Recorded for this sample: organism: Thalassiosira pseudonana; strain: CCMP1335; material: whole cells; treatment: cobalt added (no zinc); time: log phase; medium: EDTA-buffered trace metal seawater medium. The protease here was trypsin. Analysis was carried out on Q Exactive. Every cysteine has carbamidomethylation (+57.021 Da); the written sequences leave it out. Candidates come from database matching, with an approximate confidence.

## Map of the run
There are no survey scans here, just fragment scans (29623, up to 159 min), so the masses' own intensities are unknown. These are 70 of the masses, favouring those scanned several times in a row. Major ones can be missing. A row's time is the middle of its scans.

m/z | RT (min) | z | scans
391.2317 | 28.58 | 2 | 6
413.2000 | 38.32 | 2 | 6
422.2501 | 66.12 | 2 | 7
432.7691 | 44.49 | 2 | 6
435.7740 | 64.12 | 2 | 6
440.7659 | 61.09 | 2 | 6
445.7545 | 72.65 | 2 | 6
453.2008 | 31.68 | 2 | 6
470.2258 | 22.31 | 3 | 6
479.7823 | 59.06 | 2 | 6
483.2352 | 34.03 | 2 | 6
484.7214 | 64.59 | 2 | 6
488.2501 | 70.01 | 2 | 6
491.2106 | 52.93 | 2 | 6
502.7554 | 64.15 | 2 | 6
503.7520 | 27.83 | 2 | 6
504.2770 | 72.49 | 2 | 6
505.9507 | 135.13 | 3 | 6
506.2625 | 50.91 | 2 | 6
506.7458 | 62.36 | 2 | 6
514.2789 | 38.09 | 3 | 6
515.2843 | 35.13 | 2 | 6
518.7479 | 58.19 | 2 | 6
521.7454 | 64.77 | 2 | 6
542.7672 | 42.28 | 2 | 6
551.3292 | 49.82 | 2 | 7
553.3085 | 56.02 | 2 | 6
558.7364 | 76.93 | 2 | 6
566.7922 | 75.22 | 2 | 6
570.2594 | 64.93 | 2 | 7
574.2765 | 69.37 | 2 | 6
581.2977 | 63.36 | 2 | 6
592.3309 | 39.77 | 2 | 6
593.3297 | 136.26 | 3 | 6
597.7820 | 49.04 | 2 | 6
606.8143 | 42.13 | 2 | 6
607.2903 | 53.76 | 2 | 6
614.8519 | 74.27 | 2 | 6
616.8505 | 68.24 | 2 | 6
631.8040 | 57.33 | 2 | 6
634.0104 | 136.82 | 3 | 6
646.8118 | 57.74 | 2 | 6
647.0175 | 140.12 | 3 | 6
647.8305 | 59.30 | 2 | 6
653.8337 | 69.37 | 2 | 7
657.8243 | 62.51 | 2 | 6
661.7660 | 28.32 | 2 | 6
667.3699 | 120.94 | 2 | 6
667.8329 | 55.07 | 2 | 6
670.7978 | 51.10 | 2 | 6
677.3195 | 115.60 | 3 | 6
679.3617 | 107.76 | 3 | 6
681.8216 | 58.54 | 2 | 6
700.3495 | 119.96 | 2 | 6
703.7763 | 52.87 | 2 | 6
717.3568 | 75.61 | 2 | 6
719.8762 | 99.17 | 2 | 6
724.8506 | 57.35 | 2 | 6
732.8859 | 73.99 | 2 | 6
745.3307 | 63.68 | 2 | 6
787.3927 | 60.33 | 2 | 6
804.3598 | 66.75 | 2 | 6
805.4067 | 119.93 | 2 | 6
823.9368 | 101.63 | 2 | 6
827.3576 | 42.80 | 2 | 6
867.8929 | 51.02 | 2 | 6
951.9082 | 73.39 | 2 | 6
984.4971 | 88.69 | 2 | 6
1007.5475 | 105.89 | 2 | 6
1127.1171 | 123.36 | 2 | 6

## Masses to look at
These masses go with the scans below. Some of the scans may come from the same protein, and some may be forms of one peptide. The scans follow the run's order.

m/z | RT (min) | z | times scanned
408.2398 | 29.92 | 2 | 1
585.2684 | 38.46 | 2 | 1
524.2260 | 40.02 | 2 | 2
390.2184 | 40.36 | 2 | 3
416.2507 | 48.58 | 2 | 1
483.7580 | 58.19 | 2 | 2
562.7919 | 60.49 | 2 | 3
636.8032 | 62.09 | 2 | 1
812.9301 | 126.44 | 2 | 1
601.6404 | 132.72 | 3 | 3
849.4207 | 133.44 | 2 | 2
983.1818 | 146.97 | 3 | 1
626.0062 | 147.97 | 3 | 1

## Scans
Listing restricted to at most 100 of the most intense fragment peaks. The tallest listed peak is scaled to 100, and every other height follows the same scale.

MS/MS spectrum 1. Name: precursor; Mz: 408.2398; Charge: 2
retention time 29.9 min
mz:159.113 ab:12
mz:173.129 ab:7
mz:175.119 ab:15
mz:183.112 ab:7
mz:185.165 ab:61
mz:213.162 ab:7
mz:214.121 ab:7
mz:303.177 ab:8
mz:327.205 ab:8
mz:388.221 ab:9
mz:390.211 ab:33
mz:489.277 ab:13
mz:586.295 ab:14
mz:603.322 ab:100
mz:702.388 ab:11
ID: LVNVSGAR (very high)
Source protein: Guanylate kinase-like domain-containing protein (THAPS_23507, B5YN95, Thalassiosira pseudonana)
Fragment ions: y1 = 175.12 | a2 = 185.17 | b2 = 213.16 | int(VN) = 214.12 | y3 = 303.18 | b3 = 327.21 | y4 = 390.21 | y5 = 489.28 | y6-NH3 = 586.30 | y6 = 603.32 | y7 = 702.39

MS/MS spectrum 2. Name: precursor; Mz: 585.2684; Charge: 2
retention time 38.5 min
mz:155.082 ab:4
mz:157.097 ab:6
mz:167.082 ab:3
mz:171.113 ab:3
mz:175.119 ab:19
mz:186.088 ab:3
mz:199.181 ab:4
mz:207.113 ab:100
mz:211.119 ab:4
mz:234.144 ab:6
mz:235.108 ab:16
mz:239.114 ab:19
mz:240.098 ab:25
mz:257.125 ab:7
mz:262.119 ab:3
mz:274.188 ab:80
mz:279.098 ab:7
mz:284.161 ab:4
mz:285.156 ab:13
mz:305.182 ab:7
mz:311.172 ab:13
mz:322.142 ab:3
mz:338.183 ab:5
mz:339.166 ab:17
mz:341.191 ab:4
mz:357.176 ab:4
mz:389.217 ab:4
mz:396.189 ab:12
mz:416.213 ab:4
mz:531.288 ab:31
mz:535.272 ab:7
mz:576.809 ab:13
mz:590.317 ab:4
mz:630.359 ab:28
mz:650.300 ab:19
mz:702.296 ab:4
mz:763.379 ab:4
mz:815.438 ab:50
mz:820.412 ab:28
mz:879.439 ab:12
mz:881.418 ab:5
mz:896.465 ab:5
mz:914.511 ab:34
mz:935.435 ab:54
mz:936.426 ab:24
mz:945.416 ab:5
ID: AYDGLDTEASK (very high)
Source protein: Uncharacterized protein (THAPSDRAFT_27208, B8BVF1, Thalassiosira pseudonana)
Fragment ions: a2 = 207.11 | y2 = 234.14 | b2 = 235.11 | y3 = 305.18 | a3 = 322.14 | y4-H2O = 416.21 | y5 = 535.27 | y6 = 650.30 | y7 = 763.38 | y8 = 820.41 | y9 = 935.44

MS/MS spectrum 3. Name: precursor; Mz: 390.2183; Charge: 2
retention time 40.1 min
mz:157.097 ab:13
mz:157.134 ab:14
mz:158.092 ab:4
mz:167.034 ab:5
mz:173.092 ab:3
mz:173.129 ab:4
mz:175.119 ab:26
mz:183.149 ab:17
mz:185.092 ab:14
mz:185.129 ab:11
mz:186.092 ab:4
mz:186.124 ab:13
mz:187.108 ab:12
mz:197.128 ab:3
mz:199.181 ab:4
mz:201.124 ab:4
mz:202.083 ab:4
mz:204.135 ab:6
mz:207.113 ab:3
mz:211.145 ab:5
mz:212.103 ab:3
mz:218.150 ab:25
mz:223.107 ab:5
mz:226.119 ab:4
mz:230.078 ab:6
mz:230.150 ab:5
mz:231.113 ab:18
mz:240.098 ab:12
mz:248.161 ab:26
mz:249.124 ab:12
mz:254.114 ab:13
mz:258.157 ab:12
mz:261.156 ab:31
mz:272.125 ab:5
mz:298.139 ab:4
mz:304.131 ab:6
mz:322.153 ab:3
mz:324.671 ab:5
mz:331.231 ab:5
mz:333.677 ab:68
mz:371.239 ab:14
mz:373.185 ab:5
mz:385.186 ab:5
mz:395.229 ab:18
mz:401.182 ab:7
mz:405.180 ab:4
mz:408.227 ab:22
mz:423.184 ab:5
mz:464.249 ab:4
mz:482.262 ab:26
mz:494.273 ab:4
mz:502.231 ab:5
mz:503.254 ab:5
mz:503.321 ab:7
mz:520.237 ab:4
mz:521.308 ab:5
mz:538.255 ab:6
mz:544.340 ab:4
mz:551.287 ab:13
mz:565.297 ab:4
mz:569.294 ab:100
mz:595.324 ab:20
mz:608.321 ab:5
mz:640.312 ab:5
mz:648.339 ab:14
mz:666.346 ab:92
ID: LPSSFTK (high)
Source protein: Uncharacterized protein (THAPS_14106, B5YN56, Thalassiosira pseudonana)
Fragment ions: int(PS-CO) = 157.10 | a2 = 183.15 | int(PS) = 185.09 | b2 = 211.15 | y2-H2O = 230.15 | int(FT-H2O) = 231.11 | y2 = 248.16 | int(FT) = 249.12 | int(PSS-H2O) = 254.11 | int(PSS) = 272.13 | y6-H2O^2+ = 324.67 | y6^2+ = 333.68 | y3 = 395.23 | y4-H2O = 464.25 | y4 = 482.26 | y5-H2O = 551.29 | y5 = 569.29 | y6-H2O = 648.34 | y6 = 666.35

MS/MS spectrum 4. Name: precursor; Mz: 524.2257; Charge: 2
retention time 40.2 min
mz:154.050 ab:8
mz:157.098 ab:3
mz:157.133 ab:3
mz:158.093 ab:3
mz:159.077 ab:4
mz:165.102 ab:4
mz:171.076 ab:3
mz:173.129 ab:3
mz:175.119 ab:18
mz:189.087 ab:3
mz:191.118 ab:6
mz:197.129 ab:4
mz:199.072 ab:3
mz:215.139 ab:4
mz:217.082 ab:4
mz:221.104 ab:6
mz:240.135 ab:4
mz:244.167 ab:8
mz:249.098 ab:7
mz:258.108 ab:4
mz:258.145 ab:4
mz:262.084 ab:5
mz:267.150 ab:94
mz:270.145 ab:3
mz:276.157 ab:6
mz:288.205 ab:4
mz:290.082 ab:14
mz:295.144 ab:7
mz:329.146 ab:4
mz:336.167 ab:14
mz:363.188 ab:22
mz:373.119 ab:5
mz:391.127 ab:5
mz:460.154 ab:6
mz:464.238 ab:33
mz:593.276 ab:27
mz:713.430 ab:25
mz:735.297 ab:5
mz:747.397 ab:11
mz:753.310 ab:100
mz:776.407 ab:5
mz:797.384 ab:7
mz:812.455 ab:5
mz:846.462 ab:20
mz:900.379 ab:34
ID: FFCETSEK (very high)
Source protein: Clathrin heavy chain (CHC, B8C8U9, Thalassiosira pseudonana)
Fragment ions: int(TS-H2O) = 171.08 | int(TS) = 189.09 | int(SE-H2O) = 199.07 | int(SE) = 217.08 | y2-H2O = 258.15 | int(CE-CO) = 262.08 | a2 = 267.15 | y2 = 276.16 | int(CE) = 290.08 | b2 = 295.14 | y3 = 363.19 | int(CET-H2O) = 373.12 | int(CET) = 391.13 | y4 = 464.24 | y5 = 593.28 | y6-H2O = 735.30 | y6 = 753.31 | y7 = 900.38

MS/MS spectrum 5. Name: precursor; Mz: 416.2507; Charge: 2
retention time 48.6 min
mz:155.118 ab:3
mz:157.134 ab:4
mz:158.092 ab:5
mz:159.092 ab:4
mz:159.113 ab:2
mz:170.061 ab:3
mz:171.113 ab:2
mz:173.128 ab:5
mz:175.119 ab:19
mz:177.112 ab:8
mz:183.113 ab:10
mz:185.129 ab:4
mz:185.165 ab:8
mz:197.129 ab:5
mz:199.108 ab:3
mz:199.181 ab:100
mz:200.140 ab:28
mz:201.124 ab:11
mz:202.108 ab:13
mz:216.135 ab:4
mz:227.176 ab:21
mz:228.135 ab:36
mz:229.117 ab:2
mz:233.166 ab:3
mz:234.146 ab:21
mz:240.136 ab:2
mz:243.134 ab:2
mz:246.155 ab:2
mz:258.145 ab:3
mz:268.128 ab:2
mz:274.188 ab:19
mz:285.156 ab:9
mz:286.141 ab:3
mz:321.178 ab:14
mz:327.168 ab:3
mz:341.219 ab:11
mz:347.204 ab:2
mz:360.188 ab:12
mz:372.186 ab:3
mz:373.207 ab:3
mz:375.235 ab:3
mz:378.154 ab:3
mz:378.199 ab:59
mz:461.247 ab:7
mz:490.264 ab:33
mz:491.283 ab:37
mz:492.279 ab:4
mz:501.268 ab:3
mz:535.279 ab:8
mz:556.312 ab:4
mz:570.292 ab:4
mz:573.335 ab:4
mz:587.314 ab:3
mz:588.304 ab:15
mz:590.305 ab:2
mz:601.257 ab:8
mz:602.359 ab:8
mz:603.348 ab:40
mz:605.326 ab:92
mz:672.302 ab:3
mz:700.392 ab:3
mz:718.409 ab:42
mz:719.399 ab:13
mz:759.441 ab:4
ID: LLNIGSSK (very high)
Source protein: Uncharacterized protein (THAPS_14106, B5YN56, Thalassiosira pseudonana)
Fragment ions: int(IG) = 171.11 | a2 = 199.18 | y2-H2O = 216.14 | b2 = 227.18 | y2 = 234.15 | int(IGS-H2O) = 240.14 | int(IGS) = 258.15 | int(NIG) = 285.16 | y3 = 321.18 | b3 = 341.22 | y4-H2O = 360.19 | int(NIGS) = 372.19 | y4 = 378.20 | y5 = 491.28 | y6-H2O = 587.31 | y6-NH3 = 588.30 | y6 = 605.33 | y7 = 718.41
Apparently also in the isolation window: AGVLSEVR, 2+, precursor 415.74. Ions: y1 = 175.12 | b3 = 228.14 | y2 = 274.19 | y4 = 490.26 | y5 = 603.35 | y7 = 759.44

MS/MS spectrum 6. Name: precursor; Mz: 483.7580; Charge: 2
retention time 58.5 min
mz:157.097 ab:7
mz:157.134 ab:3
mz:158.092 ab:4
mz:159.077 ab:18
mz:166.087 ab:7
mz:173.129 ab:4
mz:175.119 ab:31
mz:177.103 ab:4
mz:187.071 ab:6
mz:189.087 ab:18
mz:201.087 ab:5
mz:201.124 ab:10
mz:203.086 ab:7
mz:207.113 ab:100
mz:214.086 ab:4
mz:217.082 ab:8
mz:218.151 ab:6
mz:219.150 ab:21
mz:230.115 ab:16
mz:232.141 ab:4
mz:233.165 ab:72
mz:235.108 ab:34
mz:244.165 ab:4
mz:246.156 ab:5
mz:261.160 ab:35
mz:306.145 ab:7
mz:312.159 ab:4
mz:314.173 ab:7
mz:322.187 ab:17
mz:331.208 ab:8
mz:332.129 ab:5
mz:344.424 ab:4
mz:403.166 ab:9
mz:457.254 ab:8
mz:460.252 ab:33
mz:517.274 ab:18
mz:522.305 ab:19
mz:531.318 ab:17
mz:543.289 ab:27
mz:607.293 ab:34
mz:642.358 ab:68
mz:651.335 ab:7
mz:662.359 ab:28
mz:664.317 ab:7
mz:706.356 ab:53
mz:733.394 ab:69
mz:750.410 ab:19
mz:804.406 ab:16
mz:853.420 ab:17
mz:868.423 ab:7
ID: LFVM(+15.99)EVGR (very high)
Source protein: Clathrin heavy chain (CHC, B8C8U9, Thalassiosira pseudonana)
Fragment ions: y1-NH3 = 158.09 | y1 = 175.12 | y2 = 232.14 | a2 = 233.17 | b2 = 261.16 | y3 = 331.21 | y4 = 460.25 | y5-CH4SO = 543.29 | y5 = 607.29 | y6-CH4SO = 642.36 | y6 = 706.36 | y7 = 853.42

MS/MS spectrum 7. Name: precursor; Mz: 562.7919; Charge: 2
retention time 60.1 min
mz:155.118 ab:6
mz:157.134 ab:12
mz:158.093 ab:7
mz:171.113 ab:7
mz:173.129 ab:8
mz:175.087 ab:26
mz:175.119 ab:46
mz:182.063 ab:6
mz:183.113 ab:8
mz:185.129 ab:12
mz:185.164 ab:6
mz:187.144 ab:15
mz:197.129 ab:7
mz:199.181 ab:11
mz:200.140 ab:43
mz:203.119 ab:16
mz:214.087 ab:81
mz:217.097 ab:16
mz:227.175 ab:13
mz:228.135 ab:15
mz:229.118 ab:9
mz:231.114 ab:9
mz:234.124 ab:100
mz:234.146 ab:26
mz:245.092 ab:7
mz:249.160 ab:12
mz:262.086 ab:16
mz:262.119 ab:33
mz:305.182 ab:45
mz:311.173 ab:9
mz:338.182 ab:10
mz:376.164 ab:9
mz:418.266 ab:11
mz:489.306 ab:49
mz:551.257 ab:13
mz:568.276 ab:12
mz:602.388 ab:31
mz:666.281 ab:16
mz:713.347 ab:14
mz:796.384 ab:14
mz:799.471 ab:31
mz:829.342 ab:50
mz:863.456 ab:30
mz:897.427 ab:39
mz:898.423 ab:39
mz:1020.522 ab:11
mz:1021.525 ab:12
ID: NFNM(+15.99)IALASK (very high)
Source protein: Clathrin heavy chain (CHC, B8C8U9, Thalassiosira pseudonana)
Fragment ions: a2 = 234.12 | y2 = 234.15 | b2-NH3 = 245.09 | b2 = 262.12 | y3 = 305.18 | b3 = 376.16 | y4 = 418.27 | y5 = 489.31 | y6 = 602.39 | y8-CH4SO = 799.47 | y8 = 863.46

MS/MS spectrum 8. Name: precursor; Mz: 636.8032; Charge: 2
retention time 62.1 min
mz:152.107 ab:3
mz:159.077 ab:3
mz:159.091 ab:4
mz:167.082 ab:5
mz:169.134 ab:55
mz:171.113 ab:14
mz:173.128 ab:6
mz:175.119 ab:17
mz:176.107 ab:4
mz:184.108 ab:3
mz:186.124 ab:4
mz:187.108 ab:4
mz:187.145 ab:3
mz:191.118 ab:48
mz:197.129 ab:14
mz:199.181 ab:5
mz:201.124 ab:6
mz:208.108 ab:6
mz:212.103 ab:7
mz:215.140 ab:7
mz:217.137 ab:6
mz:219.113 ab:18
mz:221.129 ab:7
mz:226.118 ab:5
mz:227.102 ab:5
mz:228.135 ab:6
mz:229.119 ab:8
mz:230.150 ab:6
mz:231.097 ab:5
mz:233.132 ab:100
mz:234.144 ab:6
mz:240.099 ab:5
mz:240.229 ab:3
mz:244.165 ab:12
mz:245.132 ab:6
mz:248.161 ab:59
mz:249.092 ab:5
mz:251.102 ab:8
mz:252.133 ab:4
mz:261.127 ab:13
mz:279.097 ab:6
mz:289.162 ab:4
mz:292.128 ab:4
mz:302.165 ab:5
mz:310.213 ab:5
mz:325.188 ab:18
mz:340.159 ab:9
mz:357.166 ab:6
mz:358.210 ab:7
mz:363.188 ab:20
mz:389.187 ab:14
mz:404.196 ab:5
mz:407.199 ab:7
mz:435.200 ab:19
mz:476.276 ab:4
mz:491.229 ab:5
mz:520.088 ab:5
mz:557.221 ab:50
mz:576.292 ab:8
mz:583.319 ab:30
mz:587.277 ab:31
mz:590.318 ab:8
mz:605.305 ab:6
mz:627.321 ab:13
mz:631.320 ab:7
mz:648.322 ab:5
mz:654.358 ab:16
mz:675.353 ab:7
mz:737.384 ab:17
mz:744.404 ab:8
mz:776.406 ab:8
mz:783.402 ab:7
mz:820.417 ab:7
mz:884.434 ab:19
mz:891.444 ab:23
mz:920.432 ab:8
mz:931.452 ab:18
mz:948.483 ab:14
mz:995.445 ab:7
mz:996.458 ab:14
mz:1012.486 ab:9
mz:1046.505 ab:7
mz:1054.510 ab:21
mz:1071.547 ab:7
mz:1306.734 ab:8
ID: M(+15.99)IQM(+15.99)FNLDTK (very high)
Source protein: Clathrin heavy chain (CHC, B8C8U9, Thalassiosira pseudonana)
Fragment ions: b2-CH4SO = 197.13 | y2-H2O = 230.15 | a2 = 233.13 | y2 = 248.16 | b2 = 261.13 | b3-CH4SO = 325.19 | y3 = 363.19 | b3 = 389.19 | y4 = 476.28 | y5 = 590.32 | y6 = 737.38 | y7 = 884.43 | y8-CH4SO = 948.48 | y8-NH3 = 995.45 | y8 = 1012.49

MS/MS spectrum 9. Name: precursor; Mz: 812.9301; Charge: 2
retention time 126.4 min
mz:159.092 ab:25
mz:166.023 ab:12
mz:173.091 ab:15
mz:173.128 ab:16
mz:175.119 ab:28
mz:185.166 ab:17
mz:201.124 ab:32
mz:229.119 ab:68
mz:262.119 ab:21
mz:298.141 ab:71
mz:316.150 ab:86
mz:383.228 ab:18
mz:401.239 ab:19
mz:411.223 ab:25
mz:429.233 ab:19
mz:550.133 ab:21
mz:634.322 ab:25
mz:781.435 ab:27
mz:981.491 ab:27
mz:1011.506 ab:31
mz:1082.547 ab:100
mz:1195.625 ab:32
ID: LDSLITGSSFEDVLK as its M+1 isotope (high)
Source protein: Uncharacterized protein (THAPS_14106, B5YN56, Thalassiosira pseudonana)
Fragment ions: a2 = 201.12 | b2 = 229.12 | b3-H2O = 298.14 | b3 = 316.15 | a4 = 401.24 | b4-H2O = 411.22 | b4 = 429.23 | y9 = 981.49 | y10 = 1082.55 | y11 = 1195.63

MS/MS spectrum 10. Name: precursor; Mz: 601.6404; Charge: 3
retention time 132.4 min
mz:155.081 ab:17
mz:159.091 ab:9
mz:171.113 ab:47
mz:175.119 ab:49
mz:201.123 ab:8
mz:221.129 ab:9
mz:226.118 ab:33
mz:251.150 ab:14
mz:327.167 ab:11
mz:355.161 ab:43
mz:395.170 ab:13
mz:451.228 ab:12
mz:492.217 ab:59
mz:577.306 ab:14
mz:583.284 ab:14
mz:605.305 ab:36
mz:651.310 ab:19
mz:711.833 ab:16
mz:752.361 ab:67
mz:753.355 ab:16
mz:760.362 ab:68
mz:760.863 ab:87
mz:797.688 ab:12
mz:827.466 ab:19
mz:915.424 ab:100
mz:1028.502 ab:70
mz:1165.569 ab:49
ID: LGLPGAEHLYTAEFER (very high)
Source protein: Clathrin heavy chain (CHC, B8C8U9, Thalassiosira pseudonana)
Fragment ions: int(PG) = 155.08 | b2 = 171.11 | y1 = 175.12 | y3^2+ = 226.12 | int(HL) = 251.15 | int(PGAE) = 355.16 | int(GAEH) = 395.17 | y3 = 451.23 | int(PGAEH) = 492.22 | y9^2+ = 583.28 | int(PGAEHL) = 605.31 | y5 = 651.31 | y12^2+ = 711.83 | y6 = 752.36 | y13^2+ = 760.36 | y13^2+ isotope = 760.86 | y7 = 915.42 | y8 = 1028.50 | y9 = 1165.57

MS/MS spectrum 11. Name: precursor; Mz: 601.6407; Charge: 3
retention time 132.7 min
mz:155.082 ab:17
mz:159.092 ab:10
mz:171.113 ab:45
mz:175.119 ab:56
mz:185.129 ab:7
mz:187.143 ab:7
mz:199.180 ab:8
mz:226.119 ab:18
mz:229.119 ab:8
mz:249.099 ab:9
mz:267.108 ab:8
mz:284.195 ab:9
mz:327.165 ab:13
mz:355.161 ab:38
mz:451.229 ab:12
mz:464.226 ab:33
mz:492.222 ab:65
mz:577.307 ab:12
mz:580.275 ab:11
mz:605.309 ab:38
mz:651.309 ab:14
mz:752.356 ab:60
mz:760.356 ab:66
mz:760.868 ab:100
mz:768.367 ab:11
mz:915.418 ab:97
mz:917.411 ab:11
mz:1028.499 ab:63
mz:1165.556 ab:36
The same precursor as scan 10 and at about the same time. Shared peaks include scan 10's y3, y3^2+, y5, y6, y7, y8, y9 and y13^2+.
ID: LGLPGAEHLYTAEFER (very high)
Source protein: Clathrin heavy chain (CHC, B8C8U9, Thalassiosira pseudonana)
Fragment ions: int(PG) = 155.08 | b2 = 171.11 | y1 = 175.12 | y3^2+ = 226.12 | int(EH-H2O) = 249.10 | int(EH) = 267.11 | b3 = 284.20 | int(PGAE) = 355.16 | y3 = 451.23 | int(PGAEH) = 492.22 | y4 = 580.28 | y5 = 651.31 | y6 = 752.36 | y13^2+ = 760.36 | y7 = 915.42 | y8 = 1028.50 | y9 = 1165.56

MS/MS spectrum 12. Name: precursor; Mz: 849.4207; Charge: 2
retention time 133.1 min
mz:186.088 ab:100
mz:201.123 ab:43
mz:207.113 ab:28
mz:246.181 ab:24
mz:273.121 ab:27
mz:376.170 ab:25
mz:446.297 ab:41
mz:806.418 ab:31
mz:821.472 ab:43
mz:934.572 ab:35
ID: ANSFDNDLFLDSIVK (high)
Source protein: Clathrin heavy chain (CHC, B8C8U9, Thalassiosira pseudonana)
Fragment ions: b2 = 186.09 | int(SI) = 201.12 | y2 = 246.18 | b3 = 273.12 | y4 = 446.30 | y7 = 821.47 | y8 = 934.57

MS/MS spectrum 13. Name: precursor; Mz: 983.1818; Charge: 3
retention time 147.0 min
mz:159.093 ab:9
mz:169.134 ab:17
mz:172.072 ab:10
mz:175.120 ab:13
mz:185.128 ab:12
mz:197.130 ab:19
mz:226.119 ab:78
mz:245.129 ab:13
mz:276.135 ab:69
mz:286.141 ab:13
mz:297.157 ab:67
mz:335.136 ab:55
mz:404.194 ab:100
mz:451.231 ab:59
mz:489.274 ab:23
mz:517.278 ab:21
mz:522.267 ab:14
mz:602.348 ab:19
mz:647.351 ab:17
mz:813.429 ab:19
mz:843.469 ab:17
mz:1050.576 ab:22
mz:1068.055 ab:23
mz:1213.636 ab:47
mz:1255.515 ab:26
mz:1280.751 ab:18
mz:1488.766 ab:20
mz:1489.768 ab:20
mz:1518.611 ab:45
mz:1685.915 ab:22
ID: FQQIPAQPGAPQPVFQYFSTLLENVK (high)
Source protein: Clathrin heavy chain (CHC, B8C8U9, Thalassiosira pseudonana)
Fragment ions: int(PGA) = 226.12 | b2 = 276.14 | int(PAQ) = 297.16 | b3 = 404.19 | int(PAQPG) = 451.23 | y4 = 489.27 | b4 = 517.28 | int(PAQPGA) = 522.27 | y5 = 602.35 | b7 = 813.43 | y9 = 1050.58 | y19^2+ = 1068.06 | y10 = 1213.64 | y12 = 1488.77 | y12 isotope = 1489.77

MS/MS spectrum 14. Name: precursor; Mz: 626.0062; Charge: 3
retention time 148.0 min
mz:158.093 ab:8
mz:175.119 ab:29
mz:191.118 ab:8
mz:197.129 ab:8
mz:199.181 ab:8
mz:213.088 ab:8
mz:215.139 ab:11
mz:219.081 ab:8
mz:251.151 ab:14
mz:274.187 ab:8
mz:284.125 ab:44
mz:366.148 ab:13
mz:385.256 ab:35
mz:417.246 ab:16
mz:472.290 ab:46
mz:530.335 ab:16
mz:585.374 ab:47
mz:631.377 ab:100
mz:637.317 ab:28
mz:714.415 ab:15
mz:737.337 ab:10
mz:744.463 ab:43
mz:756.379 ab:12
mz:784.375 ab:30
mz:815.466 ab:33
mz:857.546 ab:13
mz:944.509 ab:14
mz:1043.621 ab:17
ID: AFM(+15.99)AADLPGELITLLER (high)
Source protein: Clathrin heavy chain (CHC, B8C8U9, Thalassiosira pseudonana)
Fragment ions: y1-NH3 = 158.09 | y1 = 175.12 | a2 = 191.12 | int(IT-H2O) = 197.13 | int(IT) = 215.14 | int(M(+15.99)A) = 219.08 | int(PGE) = 284.13 | b3 = 366.15 | y3 = 417.25 | y4 = 530.34 | y5 = 631.38 | y6 = 744.46 | y7 = 857.55

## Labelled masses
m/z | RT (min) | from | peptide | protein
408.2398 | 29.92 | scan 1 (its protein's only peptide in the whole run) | LVNVSGAR | Guanylate kinase-like domain-containing protein (B5YN95) (rests on one peptide)
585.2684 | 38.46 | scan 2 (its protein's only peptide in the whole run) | AYDGLDTEASK | Uncharacterized protein (B8BVF1) (rests on one peptide)
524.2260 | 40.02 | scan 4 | FFCETSEK | CHC
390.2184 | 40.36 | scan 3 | LPSSFTK | Uncharacterized protein (B5YN56)
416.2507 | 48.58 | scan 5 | LLNIGSSK | Uncharacterized protein (B5YN56)
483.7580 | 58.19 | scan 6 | LFVM(+15.99)EVGR | CHC
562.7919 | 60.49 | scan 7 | NFNM(+15.99)IALASK | CHC
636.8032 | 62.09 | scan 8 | M(+15.99)IQM(+15.99)FNLDTK | CHC
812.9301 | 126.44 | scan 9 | LDSLITGSSFEDVLK as its M+1 isotope | Uncharacterized protein (B5YN56)
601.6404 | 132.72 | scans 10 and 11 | LGLPGAEHLYTAEFER | CHC
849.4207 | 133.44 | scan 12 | ANSFDNDLFLDSIVK | CHC
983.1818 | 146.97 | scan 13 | FQQIPAQPGAPQPVFQYFSTLLENVK | CHC
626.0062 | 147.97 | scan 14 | AFM(+15.99)AADLPGELITLLER | CHC

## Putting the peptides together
- Scans 3, 5 and 9: 3 peptides of Uncharacterized protein (THAPS_14106, B5YN56, Thalassiosira pseudonana). These scans cover residues 186-192, 210-224 and 292-299 of its 413 residues.
- Scans 4, 6, 7, 8, 10, 11, 12, 13 and 14: 8 peptides of Clathrin heavy chain (CHC, B8C8U9, Thalassiosira pseudonana). These scans cover residues 82-91, 228-235, 356-371, 401-426, 997-1013, 1400-1414, 1508-1517 and 1575-1582 of its 1718 residues.